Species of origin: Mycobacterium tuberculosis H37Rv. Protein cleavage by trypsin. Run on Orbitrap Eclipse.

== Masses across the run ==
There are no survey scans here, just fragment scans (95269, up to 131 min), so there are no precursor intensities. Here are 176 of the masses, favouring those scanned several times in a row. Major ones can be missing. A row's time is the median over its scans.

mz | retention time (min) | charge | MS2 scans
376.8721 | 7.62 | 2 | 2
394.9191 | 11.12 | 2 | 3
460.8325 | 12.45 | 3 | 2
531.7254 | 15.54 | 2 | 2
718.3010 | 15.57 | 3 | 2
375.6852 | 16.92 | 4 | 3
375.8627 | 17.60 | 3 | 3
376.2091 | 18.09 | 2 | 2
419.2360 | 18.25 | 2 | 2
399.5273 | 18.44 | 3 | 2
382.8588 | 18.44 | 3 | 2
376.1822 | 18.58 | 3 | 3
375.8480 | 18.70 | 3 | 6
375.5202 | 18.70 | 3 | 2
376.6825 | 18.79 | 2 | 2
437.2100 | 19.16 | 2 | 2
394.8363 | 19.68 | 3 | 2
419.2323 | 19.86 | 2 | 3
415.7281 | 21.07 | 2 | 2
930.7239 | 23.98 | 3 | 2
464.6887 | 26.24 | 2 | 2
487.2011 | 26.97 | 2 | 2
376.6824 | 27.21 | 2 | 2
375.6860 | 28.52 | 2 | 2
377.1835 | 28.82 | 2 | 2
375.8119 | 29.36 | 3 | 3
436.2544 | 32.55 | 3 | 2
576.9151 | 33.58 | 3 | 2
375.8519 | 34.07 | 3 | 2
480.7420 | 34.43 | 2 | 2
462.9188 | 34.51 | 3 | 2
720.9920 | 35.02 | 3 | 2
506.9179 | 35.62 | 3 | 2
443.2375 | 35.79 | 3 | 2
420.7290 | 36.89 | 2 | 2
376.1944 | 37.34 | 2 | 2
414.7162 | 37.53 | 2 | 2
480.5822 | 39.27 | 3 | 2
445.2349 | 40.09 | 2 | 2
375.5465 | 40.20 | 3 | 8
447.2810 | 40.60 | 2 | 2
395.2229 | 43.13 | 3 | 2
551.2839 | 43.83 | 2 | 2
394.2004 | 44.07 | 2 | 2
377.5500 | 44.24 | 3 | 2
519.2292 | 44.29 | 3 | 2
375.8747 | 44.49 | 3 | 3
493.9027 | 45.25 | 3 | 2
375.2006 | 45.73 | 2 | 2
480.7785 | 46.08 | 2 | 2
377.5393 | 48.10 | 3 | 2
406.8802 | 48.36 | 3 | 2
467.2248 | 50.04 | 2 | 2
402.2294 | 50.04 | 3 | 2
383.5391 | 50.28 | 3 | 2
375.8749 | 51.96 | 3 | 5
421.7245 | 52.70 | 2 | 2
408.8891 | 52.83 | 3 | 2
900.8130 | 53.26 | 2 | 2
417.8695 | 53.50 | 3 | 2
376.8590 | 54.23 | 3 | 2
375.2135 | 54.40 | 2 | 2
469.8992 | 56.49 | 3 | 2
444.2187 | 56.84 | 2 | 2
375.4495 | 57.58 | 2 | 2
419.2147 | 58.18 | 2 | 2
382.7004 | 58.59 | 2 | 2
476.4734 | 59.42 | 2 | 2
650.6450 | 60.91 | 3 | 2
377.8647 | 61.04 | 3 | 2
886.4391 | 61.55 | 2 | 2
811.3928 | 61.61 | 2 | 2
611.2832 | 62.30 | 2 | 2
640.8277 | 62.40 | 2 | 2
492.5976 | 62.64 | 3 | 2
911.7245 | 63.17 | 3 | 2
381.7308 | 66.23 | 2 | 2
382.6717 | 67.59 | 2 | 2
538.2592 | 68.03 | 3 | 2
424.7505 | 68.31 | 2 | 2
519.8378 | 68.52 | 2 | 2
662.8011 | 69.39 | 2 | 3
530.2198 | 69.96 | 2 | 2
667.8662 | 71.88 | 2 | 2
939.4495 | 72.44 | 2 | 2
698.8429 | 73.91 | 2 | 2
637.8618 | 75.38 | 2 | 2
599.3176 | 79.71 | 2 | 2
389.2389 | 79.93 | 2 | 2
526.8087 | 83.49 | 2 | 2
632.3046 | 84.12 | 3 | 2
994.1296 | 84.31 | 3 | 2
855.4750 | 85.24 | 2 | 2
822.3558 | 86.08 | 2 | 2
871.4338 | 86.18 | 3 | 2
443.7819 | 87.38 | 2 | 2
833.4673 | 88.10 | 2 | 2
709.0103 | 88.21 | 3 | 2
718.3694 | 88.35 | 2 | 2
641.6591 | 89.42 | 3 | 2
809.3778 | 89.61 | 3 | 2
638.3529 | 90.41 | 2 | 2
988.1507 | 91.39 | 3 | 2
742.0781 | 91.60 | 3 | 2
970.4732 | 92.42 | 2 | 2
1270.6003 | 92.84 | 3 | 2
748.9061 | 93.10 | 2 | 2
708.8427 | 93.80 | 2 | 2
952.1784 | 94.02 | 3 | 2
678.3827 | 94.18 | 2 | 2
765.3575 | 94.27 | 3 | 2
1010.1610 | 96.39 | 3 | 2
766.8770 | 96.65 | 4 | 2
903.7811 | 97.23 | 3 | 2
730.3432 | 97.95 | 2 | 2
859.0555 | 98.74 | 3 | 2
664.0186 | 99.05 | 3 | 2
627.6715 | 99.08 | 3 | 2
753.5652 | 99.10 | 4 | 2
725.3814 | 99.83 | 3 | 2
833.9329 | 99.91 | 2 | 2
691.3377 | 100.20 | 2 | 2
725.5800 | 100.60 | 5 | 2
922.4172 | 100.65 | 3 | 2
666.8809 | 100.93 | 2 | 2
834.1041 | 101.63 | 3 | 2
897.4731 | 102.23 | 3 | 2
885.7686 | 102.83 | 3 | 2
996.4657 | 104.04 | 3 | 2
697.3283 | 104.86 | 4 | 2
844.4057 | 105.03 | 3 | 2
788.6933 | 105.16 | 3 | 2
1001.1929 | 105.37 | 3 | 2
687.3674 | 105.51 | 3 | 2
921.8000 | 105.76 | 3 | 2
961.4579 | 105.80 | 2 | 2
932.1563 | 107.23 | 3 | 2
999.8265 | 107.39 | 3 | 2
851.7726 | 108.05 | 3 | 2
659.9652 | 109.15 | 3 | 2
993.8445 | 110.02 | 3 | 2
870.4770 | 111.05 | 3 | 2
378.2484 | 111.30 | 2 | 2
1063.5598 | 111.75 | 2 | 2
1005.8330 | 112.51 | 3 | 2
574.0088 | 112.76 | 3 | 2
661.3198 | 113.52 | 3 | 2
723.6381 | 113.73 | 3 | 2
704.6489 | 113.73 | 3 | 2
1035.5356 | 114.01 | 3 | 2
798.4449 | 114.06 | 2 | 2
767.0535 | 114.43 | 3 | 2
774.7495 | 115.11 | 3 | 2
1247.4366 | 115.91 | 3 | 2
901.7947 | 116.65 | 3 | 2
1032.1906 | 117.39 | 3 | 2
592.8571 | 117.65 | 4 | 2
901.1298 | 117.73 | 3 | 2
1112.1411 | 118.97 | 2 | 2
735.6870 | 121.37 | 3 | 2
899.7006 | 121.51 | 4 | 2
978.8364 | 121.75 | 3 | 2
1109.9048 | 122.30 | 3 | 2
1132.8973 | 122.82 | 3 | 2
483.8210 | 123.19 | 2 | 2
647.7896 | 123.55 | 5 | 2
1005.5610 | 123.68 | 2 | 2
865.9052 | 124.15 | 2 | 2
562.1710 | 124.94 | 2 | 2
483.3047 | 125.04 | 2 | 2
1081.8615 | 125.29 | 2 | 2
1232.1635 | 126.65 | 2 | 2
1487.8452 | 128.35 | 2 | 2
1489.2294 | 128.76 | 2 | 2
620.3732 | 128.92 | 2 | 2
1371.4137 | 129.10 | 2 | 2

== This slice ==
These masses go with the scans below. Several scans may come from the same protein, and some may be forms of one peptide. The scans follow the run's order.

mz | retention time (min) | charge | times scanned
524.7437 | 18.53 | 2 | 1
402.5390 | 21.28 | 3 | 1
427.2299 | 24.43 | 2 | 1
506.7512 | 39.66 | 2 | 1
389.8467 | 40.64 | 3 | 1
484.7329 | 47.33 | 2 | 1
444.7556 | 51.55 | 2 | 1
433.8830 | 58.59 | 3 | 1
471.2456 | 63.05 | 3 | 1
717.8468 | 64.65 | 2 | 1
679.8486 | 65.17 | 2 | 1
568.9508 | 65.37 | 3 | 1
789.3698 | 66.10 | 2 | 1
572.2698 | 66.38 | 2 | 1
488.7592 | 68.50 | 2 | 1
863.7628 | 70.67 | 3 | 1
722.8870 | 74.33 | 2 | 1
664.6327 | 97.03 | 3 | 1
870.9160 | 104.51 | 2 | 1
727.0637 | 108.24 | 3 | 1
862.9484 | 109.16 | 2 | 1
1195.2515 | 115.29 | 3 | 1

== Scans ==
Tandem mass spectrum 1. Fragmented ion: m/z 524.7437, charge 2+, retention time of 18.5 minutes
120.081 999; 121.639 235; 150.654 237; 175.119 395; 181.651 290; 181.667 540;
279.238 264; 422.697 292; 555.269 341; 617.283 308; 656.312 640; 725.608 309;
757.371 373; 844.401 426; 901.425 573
Assigned peaks:
- 120.081: immonium F
- 656.312: y5+
- 901.425: y8+
- 844.401: y7+
- 175.119: y1+
- 757.371: y6+
- 555.269: y4+
- 422.697: y7++
Suggested sequence: FGSTTENHR
P(correct): 0.99

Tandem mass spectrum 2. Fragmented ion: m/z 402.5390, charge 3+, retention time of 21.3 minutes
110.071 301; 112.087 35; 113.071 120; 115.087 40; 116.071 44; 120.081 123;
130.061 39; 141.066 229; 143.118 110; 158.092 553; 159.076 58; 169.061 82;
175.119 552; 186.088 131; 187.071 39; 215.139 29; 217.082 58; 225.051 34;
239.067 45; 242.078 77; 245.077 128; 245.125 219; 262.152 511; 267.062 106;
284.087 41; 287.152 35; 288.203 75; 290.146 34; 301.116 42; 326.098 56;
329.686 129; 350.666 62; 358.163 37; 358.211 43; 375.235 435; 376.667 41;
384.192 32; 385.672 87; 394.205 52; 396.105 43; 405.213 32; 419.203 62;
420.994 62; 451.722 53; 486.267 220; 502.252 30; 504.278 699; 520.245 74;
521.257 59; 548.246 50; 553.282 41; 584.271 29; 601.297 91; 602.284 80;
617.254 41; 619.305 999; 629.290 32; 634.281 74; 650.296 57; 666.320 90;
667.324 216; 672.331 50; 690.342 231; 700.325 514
Assigned peaks:
- 158.092: y1-NH3+
- 175.119: y1+
- 329.686: y5++
- 120.081: immonium F
- 419.203: b3+
- 521.257: y8-NH3++
- 451.722: b7++
- 394.205: y6++
- 548.246: b4+
- 112.087: immonium R-NH3
- 287.152: b2-NH3+
- 384.192: y3-NH3+
Suggested sequence: FRDETRPER
P(correct): 0.98
Further peaks fit a co-eluting peptide: NADEISR, 2+, precursor 402.70. Ions: b2+ 186.088, y2+ 262.152, b3+ 301.116, y3+ 375.235, y4+ 504.278, y5+ 619.305, y6+ 690.342

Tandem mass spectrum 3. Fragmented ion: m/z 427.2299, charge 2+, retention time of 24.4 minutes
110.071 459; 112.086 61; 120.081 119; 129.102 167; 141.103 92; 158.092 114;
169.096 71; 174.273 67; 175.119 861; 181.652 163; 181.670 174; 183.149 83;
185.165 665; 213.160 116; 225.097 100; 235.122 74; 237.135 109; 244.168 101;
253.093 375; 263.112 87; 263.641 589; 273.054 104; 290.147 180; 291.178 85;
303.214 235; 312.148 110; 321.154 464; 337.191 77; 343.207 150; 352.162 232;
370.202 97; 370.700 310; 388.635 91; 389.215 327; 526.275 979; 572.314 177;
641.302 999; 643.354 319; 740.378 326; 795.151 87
Assigned peaks:
- 641.302: y5+
- 526.275: y4+
- 175.119: y1+
- 185.165: a2+
- 263.641: y4++
- 321.154: y5++
- 110.071: immonium H
- 253.093: int. DH
- 389.215: y3+
- 352.162: int. VDH
- 290.147: y2+
- 213.160: b2+
- 158.092: y1-NH3+
- 312.148: y5-H2O++
- 237.135: int. HV
- 225.097: int. DH-CO
- 112.086: immonium R-NH3
Suggested sequence: LVDHVDR
P(correct): 0.99

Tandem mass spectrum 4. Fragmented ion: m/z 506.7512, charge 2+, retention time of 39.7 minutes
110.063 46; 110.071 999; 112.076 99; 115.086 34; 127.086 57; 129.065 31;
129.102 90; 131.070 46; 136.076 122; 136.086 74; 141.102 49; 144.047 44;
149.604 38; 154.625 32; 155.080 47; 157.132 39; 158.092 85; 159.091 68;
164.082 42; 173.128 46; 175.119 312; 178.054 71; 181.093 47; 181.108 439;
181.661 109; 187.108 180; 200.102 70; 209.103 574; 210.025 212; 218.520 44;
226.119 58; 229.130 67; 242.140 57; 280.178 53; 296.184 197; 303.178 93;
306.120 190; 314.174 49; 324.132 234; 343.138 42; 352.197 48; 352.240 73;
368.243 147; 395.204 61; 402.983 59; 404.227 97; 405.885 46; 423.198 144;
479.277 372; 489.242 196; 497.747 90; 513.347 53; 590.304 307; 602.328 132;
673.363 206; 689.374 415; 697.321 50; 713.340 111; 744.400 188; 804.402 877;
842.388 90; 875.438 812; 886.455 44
Assigned peaks:
- 110.071: immonium H
- 804.402: y7+
- 875.438: y8+
- 209.103: b2+
- 181.108: a2+
- 689.374: y6+
- 175.119: y1+
- 590.304: y5+
- 324.132: b3+
- 306.120: b3-H2O+
- 423.198: b4+
- 404.227: y4+
- 497.747: parent-H2O++
- 158.092: y1-NH3+
- 159.091: immonium W
- 229.130: y2-NH3+
- 395.204: a4+
Suggested sequence: HADVWSAAR
P(correct): 0.99

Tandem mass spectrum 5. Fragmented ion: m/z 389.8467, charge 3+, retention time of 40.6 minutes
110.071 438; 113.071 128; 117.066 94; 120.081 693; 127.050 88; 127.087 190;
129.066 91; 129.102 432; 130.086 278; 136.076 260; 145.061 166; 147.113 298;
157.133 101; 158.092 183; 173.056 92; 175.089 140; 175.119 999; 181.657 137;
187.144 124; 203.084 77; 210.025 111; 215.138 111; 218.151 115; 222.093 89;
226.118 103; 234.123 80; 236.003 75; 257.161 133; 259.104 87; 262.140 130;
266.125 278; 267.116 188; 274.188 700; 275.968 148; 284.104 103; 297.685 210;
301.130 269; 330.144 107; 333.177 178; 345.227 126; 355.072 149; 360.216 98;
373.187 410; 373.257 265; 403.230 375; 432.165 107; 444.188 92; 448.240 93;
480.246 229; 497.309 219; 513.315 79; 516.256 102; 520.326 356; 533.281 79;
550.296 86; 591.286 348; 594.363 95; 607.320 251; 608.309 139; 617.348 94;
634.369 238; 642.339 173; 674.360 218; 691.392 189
Assigned peaks:
- 120.081: immonium F
- 110.071: immonium H
- 129.102: y1-H2O+
- 373.187: y6++
- 147.113: y1+
- 130.086: y1-NH3+
- 136.076: immonium Y
- 480.246: y4+
- 333.177: y3+
- 608.309: y5+
- 262.140: y2+
- 129.066: b2+
Suggested sequence: GAMYHQFADK
P(correct): 0.99

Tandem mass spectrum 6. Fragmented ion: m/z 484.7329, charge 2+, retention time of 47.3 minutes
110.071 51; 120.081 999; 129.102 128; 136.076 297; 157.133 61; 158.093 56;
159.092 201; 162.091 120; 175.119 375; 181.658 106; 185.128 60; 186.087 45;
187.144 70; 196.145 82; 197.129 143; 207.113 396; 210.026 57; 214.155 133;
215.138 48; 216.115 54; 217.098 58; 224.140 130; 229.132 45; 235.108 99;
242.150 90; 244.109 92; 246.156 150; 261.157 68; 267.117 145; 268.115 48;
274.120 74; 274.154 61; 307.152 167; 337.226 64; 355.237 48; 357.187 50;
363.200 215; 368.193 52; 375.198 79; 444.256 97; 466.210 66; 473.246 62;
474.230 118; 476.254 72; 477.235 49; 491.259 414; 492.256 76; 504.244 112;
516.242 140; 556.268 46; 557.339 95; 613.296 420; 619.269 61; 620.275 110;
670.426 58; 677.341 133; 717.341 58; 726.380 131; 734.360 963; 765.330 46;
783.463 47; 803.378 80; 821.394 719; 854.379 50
Assigned peaks:
- 120.081: immonium F
- 734.360: y6+
- 821.394: y7+
- 491.259: y4+
- 207.113: a2+
- 175.119: y1+
- 363.200: y3+
- 159.092: immonium W
- 677.341: y5+
- 474.230: y4-NH3+
- 235.108: b2+
- 244.109: int. GW
- 803.378: y7-H2O+
- 274.120: b3-H2O+
- 473.246: y4-H2O+
- 217.098: b2-H2O+
- 717.341: y6-NH3+
- 158.093: y1-NH3+
- 216.115: int. GW-CO
Suggested sequence: FSGWQSTR
P(correct): 0.99
Further peaks fit a co-eluting peptide: QLLPPEDR, 2+, precursor 484.26. Ions: b2+ 242.150, b3+ 355.237, y4+ 516.242, y5+ 613.296, y6+ 726.380

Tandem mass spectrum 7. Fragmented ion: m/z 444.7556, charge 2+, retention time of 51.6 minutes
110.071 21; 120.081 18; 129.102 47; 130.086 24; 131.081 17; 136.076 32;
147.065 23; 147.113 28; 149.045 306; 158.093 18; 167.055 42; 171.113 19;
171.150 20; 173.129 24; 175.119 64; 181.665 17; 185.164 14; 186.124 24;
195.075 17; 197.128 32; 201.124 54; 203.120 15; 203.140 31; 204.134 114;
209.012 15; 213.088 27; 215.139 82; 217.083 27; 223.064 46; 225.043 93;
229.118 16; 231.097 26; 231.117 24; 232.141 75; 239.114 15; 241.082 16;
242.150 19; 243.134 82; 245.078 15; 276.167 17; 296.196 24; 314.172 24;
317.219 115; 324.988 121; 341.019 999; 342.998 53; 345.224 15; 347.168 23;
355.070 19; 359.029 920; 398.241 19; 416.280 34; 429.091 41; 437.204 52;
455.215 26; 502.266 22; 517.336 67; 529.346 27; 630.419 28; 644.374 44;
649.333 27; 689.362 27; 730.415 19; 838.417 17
Assigned peaks:
- 317.219: y3+
- 204.134: y2+
- 517.336: y5+
- 129.102: y1-H2O+
- 630.419: y6+
- 147.113: y1+
- 455.215: b4-H2O+
- 231.097: a2+
- 186.124: y2-H2O+
- 130.086: y1-NH3+
- 241.082: b2-H2O+
Suggested sequence: EEITVIGK
P(correct): 0.90

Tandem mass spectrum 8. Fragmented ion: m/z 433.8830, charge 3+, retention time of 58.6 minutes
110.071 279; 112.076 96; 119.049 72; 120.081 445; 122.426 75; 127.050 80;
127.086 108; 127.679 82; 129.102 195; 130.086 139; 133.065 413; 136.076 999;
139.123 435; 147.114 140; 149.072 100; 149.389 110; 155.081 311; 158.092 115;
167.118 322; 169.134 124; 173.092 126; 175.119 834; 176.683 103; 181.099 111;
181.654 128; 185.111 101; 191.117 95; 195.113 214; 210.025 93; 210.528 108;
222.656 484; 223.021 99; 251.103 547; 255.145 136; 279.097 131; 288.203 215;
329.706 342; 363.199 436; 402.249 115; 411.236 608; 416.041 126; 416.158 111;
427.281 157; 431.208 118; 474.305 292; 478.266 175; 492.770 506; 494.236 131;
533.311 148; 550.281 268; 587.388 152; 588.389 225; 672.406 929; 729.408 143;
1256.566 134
Assigned peaks:
- 136.076: immonium Y
- 175.119: y1+
- 411.236: y6++
- 492.770: y7++
- 222.656: y3++
- 329.706: y5++
- 550.281: y8++
- 427.281: y3-NH3+
- 173.092: a2+
- 158.092: y1-NH3+
Suggested sequence: EADYYVDLRR
P(correct): 0.99

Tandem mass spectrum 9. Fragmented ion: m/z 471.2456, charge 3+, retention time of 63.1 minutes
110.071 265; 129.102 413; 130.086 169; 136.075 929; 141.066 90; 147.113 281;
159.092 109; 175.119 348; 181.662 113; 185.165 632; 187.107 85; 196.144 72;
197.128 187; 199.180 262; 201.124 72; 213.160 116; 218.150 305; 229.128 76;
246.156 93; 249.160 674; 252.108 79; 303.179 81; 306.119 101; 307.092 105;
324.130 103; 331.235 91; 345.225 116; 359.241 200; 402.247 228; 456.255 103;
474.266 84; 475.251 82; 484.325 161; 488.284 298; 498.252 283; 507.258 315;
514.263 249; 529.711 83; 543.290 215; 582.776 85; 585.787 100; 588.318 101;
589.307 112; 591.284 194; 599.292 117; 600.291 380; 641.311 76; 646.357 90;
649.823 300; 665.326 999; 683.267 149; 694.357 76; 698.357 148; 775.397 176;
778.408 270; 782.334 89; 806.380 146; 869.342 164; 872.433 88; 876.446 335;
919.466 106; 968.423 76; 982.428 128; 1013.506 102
Assigned peaks:
- 185.165: a2+
- 129.102: y1-H2O+
- 600.291: y10++
- 876.446: y7+
- 507.258: y8++
- 218.150: y2+
- 649.823: y11++
- 498.252: y8-H2O++
- 147.113: y1+
- 110.071: immonium H
- 591.284: y10-H2O++
- 775.397: y6+
- 130.086: y1-NH3+
- 213.160: b2+
- 159.092: immonium W
- 324.130: int. GEH
- 1013.506: y8+
- 306.119: int. GEH-H2O
- 331.235: y3+
- 646.357: y5+
- 641.311: y11-NH3++
- 201.124: y2-NH3+
Suggested sequence: LVGEHTEEWLAK
P(correct): 0.99

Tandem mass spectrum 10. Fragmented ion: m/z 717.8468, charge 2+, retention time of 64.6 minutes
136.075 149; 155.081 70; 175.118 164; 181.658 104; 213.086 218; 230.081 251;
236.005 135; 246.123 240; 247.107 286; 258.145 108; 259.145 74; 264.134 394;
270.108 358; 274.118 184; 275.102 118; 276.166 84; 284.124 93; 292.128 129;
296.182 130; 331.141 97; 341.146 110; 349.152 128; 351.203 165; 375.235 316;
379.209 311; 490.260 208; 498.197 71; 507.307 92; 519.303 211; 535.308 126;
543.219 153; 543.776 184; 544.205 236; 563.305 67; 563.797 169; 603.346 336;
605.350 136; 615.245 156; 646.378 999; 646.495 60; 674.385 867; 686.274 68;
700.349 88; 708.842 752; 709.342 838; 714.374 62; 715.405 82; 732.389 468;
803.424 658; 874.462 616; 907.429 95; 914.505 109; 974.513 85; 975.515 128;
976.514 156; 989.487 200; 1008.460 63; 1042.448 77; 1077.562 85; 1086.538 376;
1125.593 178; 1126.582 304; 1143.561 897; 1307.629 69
Assigned peaks:
- 1143.561: y11+
- 709.342: parent-H2O++ 13C
- 708.842: parent-H2O++
- 803.424: y7+
- 874.462: y8+
- 732.389: y6+
- 264.134: a2+
- 1086.538: y10+
- 270.108: int. GPD
- 603.346: y5+
- 375.235: y3+
- 544.205: b5-NH3+
- 213.086: int. PD
- 490.260: y4+
- 989.487: y9+
- 543.776: y10++
- 274.118: b2-H2O+
- 175.118: y1+
- 615.245: b6-NH3+
- 543.219: b5-H2O+
- 136.075: immonium Y
- 292.128: b2+
- 349.152: b3+
- 275.102: b2-NH3+
- 341.146: int. GPDA
- 331.141: b3-H2O+
- 284.124: int. PDA
- 276.166: y2+
- 1042.448: b10-H2O+
- 155.081: int. GP
- 686.274: b7-NH3+
- 714.374: y6-H2O+
Suggested sequence: QYGPDAAELDVTR
P(correct): 0.99

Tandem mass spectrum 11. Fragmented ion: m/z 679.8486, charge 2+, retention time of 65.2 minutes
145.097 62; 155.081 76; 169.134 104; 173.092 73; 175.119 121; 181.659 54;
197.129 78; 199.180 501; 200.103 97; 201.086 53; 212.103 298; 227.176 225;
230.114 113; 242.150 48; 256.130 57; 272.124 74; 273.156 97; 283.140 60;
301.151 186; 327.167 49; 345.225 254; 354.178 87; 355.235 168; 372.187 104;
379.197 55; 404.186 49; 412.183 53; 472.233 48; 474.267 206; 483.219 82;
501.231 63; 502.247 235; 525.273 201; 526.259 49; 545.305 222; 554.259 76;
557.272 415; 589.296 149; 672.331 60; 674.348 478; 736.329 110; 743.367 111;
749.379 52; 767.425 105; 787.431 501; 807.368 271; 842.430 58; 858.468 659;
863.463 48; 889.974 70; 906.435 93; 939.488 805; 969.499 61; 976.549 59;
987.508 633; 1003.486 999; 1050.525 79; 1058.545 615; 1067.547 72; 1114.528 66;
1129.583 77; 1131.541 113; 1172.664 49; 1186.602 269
Assigned peaks:
- 858.468: y8+
- 987.508: y9+
- 1058.545: y10+
- 787.431: y7+
- 674.348: y6+
- 212.103: b3-H2O+
- 1186.602: y12+
- 345.225: y3+
- 545.305: y5+
- 474.267: y4+
- 301.151: b4+
- 175.119: y1+
- 230.114: b3+
- 372.187: b5+
- 200.103: int. GAA
- 273.156: a4+
- 354.178: b5-H2O+
- 483.219: b6-H2O+
- 1129.583: y11+
- 554.259: b7-H2O+
- 155.081: b2-H2O+
- 272.124: int. AAE
- 173.092: b2+
- 501.231: b6+
- 145.097: a2+
- 969.499: y9-H2O+
- 283.140: b4-H2O+
- 201.086: int. AE
Suggested sequence: ATGAAEAIEAEGLR
P(correct): 0.99

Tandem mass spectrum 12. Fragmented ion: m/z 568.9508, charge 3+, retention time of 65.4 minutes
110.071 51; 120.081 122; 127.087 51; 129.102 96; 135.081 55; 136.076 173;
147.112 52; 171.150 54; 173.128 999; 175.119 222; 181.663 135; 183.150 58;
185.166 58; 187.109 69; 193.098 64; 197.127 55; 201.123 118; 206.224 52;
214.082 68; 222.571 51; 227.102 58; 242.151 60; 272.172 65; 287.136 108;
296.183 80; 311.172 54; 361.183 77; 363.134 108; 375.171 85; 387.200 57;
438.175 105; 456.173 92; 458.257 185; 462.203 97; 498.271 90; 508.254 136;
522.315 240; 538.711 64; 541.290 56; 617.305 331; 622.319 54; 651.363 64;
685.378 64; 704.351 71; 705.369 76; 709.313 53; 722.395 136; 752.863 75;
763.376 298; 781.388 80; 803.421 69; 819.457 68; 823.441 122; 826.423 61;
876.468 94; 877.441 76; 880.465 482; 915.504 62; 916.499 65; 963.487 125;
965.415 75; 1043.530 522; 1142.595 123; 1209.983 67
Assigned peaks:
- 173.128: a2+
- 1043.530: y9+
- 880.465: y8+
- 522.315: y4+
- 175.119: y1+
- 136.076: immonium Y
- 722.395: y6+
- 1142.595: y10+
- 823.441: y7+
- 201.123: b2+
- 363.134: int. SSGM
- 375.171: int. SGMV
- 705.369: y6-NH3+
- 752.863: y14++
- 651.363: y5+
- 227.102: int. EP
- 110.071: immonium H
Suggested sequence: SISSGMVYGTAEPLHR
P(correct): 0.99

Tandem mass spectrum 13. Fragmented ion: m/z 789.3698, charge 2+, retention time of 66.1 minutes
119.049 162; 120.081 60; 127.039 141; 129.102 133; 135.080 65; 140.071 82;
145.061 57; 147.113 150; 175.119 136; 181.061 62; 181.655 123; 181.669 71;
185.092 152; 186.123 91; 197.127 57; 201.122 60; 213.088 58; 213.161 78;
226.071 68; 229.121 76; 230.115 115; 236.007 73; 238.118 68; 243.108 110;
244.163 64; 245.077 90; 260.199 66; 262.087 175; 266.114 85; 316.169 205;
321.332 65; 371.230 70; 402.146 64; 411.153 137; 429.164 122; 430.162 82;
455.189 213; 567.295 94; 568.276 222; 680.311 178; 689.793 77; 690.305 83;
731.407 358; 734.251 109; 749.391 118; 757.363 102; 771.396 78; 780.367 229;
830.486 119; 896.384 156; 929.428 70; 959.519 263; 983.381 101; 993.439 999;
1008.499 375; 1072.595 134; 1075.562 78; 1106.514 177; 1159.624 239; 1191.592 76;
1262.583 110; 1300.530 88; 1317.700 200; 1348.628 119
Assigned peaks:
- 993.439: y8+
- 780.367: parent-H2O++
- 568.276: b6-NH3+
- 455.189: b5-NH3+
- 680.311: y5+
- 1106.514: y9+
- 896.384: y7+
- 147.113: y1+
- 129.102: y1-H2O+
- 1348.628: y12+
- 230.115: b2+
- 243.108: int. AGN
- 734.251: int. PTDC[Carbamidomethyl]ME
- 567.295: b6-H2O+
- 1300.530: b12-H2O+
- 371.230: y3-H2O+
- 260.199: y2+
- 213.088: b2-NH3+
Suggested sequence: QTAGNLPTDC[Carbamidomethyl]MEIK
P(correct): 0.99

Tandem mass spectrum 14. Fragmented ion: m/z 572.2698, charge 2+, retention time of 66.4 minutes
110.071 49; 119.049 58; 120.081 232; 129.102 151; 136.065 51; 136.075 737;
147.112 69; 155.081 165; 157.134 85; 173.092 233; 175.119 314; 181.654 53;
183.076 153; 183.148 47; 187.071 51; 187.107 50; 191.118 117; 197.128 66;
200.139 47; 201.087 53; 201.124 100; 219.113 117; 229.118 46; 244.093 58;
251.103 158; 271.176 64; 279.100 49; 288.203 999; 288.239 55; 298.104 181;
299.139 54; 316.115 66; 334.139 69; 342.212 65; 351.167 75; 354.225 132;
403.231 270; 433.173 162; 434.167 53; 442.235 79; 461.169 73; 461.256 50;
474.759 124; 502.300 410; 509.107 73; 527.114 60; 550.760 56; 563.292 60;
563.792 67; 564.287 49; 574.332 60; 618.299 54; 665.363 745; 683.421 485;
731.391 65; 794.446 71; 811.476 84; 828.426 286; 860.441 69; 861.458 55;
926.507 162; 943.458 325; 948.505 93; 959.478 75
Assigned peaks:
- 288.203: y2+
- 665.363: y5+
- 136.075: immonium Y
- 502.300: y4+
- 943.458: y7+
- 175.119: y1+
- 828.426: y6+
- 403.231: y3+
- 173.092: a2+
- 298.104: b3-H2O+
- 251.103: int. DY-CO
- 183.076: b2-H2O+
- 201.124: int. DL-CO
- 461.169: b4-H2O+
- 316.115: b3+
- 271.176: y2-NH3+
- 201.087: b2+
- 187.071: int. AD
- 279.100: int. DY
- 229.118: int. DL
Suggested sequence: EADYYVDLR
P(correct): 0.99
Further peaks fit a co-eluting peptide: FADQPNAILR, 2+, precursor 572.81. Ions: b2+ 219.113, b3+ 334.139, y6+ 683.421, y7+ 811.476, y8+ 926.507

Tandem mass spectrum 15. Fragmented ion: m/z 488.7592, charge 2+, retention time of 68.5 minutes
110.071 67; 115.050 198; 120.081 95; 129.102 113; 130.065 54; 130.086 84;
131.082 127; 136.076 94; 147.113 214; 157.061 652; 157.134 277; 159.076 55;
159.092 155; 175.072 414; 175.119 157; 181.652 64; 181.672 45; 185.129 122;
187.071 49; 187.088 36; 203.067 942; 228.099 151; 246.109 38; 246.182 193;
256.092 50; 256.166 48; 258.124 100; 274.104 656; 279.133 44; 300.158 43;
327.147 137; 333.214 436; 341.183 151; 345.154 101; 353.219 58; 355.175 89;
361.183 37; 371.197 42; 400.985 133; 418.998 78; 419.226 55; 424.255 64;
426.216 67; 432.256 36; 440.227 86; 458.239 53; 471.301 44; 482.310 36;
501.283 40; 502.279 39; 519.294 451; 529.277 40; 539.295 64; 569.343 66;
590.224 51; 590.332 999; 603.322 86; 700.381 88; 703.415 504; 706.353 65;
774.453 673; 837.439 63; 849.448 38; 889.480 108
Assigned peaks:
- 590.332: y5+
- 203.067: b2+
- 774.453: y7+
- 274.104: b3+
- 703.415: y6+
- 519.294: y4+
- 333.214: y3+
- 175.072: a2+
- 147.113: y1+
- 246.182: y2+
- 159.092: immonium W
- 327.147: int. AWS-H2O
- 129.102: y1-H2O+
- 889.480: y8+
- 345.154: int. AWS
- 258.124: int. AW
- 130.086: y1-NH3+
- 159.076: int. DA-CO
- 458.239: int. LAWS
- 256.092: b3-H2O+
- 187.071: int. DA
- 256.166: int. ALA
- 501.283: y4-H2O+
- 246.109: a3+
Suggested sequence: SDALAWSVK
P(correct): 0.99
Further peaks fit a co-eluting peptide: LADAVSAHMSPPLR, 3+, precursor 488.93. Ions: y1+ 175.119, b2+ 185.129, b3+ 300.158, y4+ 482.310, y5+ 569.343, y6+ 700.381, y7+ 837.439

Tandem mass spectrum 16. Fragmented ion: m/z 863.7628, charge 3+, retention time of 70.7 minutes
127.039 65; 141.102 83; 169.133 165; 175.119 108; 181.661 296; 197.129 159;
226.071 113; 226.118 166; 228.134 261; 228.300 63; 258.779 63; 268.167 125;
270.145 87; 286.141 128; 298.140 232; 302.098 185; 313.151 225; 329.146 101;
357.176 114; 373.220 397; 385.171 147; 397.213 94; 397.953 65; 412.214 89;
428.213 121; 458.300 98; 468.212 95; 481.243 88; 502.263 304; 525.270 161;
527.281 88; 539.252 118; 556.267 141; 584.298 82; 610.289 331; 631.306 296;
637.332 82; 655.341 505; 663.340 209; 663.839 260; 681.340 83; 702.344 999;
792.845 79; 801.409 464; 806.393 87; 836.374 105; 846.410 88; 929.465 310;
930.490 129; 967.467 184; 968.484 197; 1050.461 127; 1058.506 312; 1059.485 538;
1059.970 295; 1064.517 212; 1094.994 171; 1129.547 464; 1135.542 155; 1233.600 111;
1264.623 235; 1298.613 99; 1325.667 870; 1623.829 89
Assigned peaks:
- 702.344: y6+
- 1325.667: y12+
- 655.341: b7+
- 801.409: y7+
- 1129.547: y10+
- 373.220: y3+
- 1058.506: y9+
- 929.465: y8+
- 502.263: y4+
- 631.306: y5+
- 228.134: b2+
- 663.839: y12++ 13C
- 1264.623: b13+
- 298.140: int. PAE
- 313.151: int. PQS
- 1064.517: b11+
- 663.340: y12++
- 967.467: b10+
- 226.118: int. PQ
- 169.133: int. PV-CO
- 525.270: int. PVAEQ
- 197.129: int. PV
- 385.171: int. SPAE
- 556.267: y10-H2O++
- 286.141: int. VGE
- 268.167: int. PVA
- 428.213: int. VAEQ
- 357.176: int. EQV
- 175.119: y1+
- 329.146: int. AEQ
- 481.243: int. PQSPA
- 846.410: y16-H2O++
- 584.298: b6+
- 637.332: b7-H2O+
Suggested sequence: VQVGEAAPQSPAEPVAEQVAEEPTR
P(correct): 0.99

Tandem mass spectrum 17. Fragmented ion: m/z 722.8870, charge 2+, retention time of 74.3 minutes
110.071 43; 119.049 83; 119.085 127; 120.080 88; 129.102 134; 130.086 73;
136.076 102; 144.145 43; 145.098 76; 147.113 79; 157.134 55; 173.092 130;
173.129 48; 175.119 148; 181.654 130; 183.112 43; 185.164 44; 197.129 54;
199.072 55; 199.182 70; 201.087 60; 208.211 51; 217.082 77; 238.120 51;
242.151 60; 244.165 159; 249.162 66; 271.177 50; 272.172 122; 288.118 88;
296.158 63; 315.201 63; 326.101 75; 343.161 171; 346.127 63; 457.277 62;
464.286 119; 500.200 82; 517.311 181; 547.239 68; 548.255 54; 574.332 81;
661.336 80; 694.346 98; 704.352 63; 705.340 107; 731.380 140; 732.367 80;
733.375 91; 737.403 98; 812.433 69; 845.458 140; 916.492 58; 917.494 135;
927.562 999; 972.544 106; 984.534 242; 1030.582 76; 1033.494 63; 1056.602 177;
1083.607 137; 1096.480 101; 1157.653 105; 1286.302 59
Assigned peaks:
- 927.562: y9+
- 517.311: y5+
- 1056.602: y10+
- 175.119: y1+
- 173.092: b2+
- 464.286: y9++
- 1157.653: y11+
- 288.118: b3+
- 500.200: b5-H2O+
- 145.098: a2+
- 346.127: int. DTE
- 242.151: int. IGA
Suggested sequence: TADTEPVTIGALTR
P(correct): 0.90

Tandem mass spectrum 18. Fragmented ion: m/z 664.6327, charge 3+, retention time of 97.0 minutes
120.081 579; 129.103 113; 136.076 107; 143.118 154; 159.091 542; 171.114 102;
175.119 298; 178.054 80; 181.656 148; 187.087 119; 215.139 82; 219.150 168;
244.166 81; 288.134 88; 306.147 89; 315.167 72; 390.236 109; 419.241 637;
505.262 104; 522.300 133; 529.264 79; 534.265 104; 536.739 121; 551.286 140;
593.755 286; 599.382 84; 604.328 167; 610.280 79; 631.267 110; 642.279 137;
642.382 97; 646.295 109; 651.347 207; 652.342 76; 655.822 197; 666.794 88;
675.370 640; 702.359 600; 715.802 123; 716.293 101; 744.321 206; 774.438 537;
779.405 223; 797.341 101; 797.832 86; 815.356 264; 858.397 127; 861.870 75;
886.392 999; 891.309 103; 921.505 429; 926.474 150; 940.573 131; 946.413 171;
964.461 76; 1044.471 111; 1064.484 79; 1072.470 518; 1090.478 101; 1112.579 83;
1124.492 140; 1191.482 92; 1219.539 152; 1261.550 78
Assigned peaks:
- 419.241: y3+
- 702.359: y6+
- 120.081: immonium F
- 175.119: y1+
- 946.413: y16++
- 1124.492: y9+
- 129.103: a2+
- 631.267: y10++
- 534.265: y4+
- 666.794: y11++
- 1261.550: y10+
- 964.461: y8+
Suggested sequence: VGLEMEAHC[Carbamidomethyl]FDPADPFR selected as M+1
P(correct): 0.99

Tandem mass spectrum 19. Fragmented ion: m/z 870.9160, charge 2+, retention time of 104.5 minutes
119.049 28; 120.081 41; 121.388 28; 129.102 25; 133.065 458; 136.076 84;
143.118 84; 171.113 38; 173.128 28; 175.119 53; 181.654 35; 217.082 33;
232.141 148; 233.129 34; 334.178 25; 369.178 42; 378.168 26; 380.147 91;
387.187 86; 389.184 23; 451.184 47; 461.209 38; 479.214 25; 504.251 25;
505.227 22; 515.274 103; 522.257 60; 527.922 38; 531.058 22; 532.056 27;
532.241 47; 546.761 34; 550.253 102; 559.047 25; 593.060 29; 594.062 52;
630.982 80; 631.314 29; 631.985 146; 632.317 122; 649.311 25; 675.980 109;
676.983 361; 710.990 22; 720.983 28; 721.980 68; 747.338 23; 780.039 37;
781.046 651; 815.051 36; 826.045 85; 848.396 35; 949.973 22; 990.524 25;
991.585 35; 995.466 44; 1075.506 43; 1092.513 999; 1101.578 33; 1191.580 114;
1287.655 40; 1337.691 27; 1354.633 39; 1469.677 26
Assigned peaks:
- 1092.513: y9+
- 232.141: y2+
- 632.317: y5+
- 1191.580: y10+
- 550.253: b5+
- 380.147: int. TDY
- 387.187: b4+
- 136.076: immonium Y
- 143.118: a2+
- 522.257: a5+
- 175.119: y1+
- 532.241: b5-H2O+
- 995.466: y8+
- 369.178: b4-H2O+
- 120.081: immonium F
- 1354.633: y11+
- 171.113: b2+
- 848.396: y7+
- 546.761: y9++
- 217.082: int. TD
- 631.314: b6-H2O+
- 1469.677: y12+
- 378.168: int. DYV
- 479.214: int. VTDY
- 649.311: b6+
- 747.338: y6+
Suggested sequence: AVTDYVPFTDWVDGR
P(correct): 0.99

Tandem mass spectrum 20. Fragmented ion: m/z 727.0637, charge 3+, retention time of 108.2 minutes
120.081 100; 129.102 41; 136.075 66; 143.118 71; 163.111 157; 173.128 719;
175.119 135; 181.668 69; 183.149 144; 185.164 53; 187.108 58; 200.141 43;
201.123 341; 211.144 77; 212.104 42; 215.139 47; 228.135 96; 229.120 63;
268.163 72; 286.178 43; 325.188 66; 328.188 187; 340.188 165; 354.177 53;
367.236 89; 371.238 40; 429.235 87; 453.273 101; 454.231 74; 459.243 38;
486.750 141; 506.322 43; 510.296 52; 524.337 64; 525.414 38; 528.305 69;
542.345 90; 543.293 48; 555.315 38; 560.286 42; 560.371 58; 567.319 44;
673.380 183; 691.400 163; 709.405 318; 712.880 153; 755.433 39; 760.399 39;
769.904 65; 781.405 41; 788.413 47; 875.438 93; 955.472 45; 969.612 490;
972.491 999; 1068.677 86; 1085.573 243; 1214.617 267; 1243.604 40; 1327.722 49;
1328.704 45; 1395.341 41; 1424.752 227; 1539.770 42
Assigned peaks:
- 972.491: y8+
- 173.128: a2+
- 201.123: b2+
- 1214.617: y10+
- 1085.573: y9+
- 1424.752: y12+
- 328.188: y5-H2O++
- 673.380: y5+
- 340.188: int. PIE
- 712.880: y12++
- 183.149: int. PI-CO
- 486.750: y8++
- 175.119: y1+
- 453.273: int. PIEL
- 120.081: immonium F
- 228.135: int. IN
- 875.438: y7+
- 429.235: b4+
- 211.144: int. PI
- 454.231: int. NPIE
- 528.305: b5+
- 325.188: int. INP
- 769.904: y13++
- 229.120: int. ID
- 510.296: b5-H2O+
- 543.293: y9++
- 215.139: int. IT
- 788.413: y6+
- 955.472: y8-NH3+
- 200.141: int. IN-CO
- 212.104: int. NP
- 755.433: b7+
- 459.243: y3+
Suggested sequence: TVIDVINPIELPSDITFHR
P(correct): 0.99

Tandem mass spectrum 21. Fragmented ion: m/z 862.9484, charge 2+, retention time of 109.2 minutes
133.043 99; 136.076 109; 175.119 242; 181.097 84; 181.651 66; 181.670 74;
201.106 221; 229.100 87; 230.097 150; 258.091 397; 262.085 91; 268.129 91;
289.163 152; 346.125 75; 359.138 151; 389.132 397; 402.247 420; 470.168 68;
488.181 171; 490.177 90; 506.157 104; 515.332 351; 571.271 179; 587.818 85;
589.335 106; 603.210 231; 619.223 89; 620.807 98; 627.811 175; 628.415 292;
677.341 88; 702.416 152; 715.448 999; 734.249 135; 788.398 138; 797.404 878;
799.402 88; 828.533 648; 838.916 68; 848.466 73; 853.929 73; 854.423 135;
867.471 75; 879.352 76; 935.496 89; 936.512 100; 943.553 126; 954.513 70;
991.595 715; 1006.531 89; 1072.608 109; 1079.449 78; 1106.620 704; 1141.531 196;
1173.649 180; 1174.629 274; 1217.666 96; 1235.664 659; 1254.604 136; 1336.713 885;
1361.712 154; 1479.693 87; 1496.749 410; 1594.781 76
Assigned peaks:
- 175.119: y1+
- 1173.649: y10+
- 1361.712: y12+
- 702.416: y6+
- 943.553: y8+
- 136.076: immonium Y
- 1072.608: y9+
- 589.335: y5+
Suggested sequence: YSLGMTEQLITEAIR
P(correct): 0.90
Further peaks fit a co-eluting peptide: MPC[Carbamidomethyl]TEDYLSLILNR, 2+, precursor 862.92. Ions: b2+ 229.100, y2+ 289.163, b3+ 389.132, y3+ 402.247, b4+ 490.177, y4+ 515.332, b5+ 619.223, y5+ 628.415, y6+ 715.448, b6+ 734.249, y7+ 828.533, y8+ 991.595, y9+ 1106.620, y10+ 1235.664, y11+ 1336.713, y12+ 1496.749

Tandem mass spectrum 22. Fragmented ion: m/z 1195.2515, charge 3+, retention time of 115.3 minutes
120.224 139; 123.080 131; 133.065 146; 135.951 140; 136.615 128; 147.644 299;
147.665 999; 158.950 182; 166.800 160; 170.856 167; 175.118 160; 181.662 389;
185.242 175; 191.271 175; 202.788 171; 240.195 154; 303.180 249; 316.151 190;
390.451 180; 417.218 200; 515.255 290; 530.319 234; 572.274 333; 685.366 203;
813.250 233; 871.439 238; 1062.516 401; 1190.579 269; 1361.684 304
Assigned peaks:
- 1062.516: y10+
- 572.274: y6+
- 515.255: y5+
- 1190.579: y11+
- 303.180: y3+
- 685.366: y7+
- 175.118: y1+
Suggested sequence: MQPSPDSPAPLNVTVPFDSELGLQFTELGPDGAR selected as M+1
P(correct): 0.55

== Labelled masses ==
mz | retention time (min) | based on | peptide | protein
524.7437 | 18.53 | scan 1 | FGSTTENHR | Rv2001
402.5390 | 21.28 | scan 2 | FRDETRPER | Rv1265
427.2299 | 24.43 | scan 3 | LVDHVDR | egtA
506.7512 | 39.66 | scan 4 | HADVWSAAR | cyp130
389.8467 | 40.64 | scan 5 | GAMYHQFADK | tetC
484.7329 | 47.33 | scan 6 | FSGWQSTR | egtA
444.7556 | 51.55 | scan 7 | EEITVIGK | Rv1265
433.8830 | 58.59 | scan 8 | EADYYVDLRR | pyrE
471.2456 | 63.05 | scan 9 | LVGEHTEEWLAK | Rv1265
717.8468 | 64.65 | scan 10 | QYGPDAAELDVTR | cyp130
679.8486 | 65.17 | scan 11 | ATGAAEAIEAEGLR | pyrE
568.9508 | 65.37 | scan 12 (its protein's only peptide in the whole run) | SISSGMVYGTAEPLHR | Rv1847 (rests on one peptide)
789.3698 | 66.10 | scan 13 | QTAGNLPTDC[Carbamidomethyl]MEIK | tetC
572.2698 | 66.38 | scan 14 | EADYYVDLR | pyrE
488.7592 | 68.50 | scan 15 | SDALAWSVK | Rv1265
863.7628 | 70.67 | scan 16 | VQVGEAAPQSPAEPVAEQVAEEPTR | Rv0497
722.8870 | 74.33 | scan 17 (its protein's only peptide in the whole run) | TADTEPVTIGALTR | rimI (rests on one peptide)
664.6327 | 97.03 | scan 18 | VGLEMEAHC[Carbamidomethyl]FDPADPFR selected as M+1 | egtA
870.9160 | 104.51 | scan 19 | AVTDYVPFTDWVDGR | egtA
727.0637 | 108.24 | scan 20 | TVIDVINPIELPSDITFHR | Rv2001
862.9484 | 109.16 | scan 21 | YSLGMTEQLITEAIR | tetC
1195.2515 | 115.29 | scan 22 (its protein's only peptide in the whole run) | MQPSPDSPAPLNVTVPFDSELGLQFTELGPDGAR selected as M+1 (uncertain) | Rv1847, if the peptide is right (rests on one peptide)

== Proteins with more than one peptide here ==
- Scans 1 and 20: 2 peptides of Uncharacterized protein Rv2001 (Rv2001, P9WLN5). These scans cover residues 72-90 and 141-149 of its 250 residues.
- Scans 2, 7, 9 and 15: 4 peptides of Uncharacterized protein Rv1265 (Rv1265, P9WM49). These scans cover residues 89-96, 118-126 and 186-206 of its 226 residues.
- Scans 3, 6, 18 and 19: 4 peptides of Glutamate--cysteine ligase EgtA (egtA, P9WPK7). These scans cover residues 46-62, 214-221, 270-284 and 397-403 of its 432 residues.
- Scans 4 and 10: 2 peptides of Cytochrome P450 130 (cyp130, P9WPN5). These scans cover residues 52-60 and 327-339 of its 405 residues.
- Scans 5, 13 and 21: 3 peptides of Transcriptional regulator (tetC, A0A654ZSD0). These scans cover residues 17-30, 75-84 and 159-173 of its 227 residues.
- Scans 8, 11 and 14: 3 peptides of Orotate phosphoribosyltransferase (pyrE, P9WHK9). These scans cover residues 30-39 and 153-166 of its 179 residues.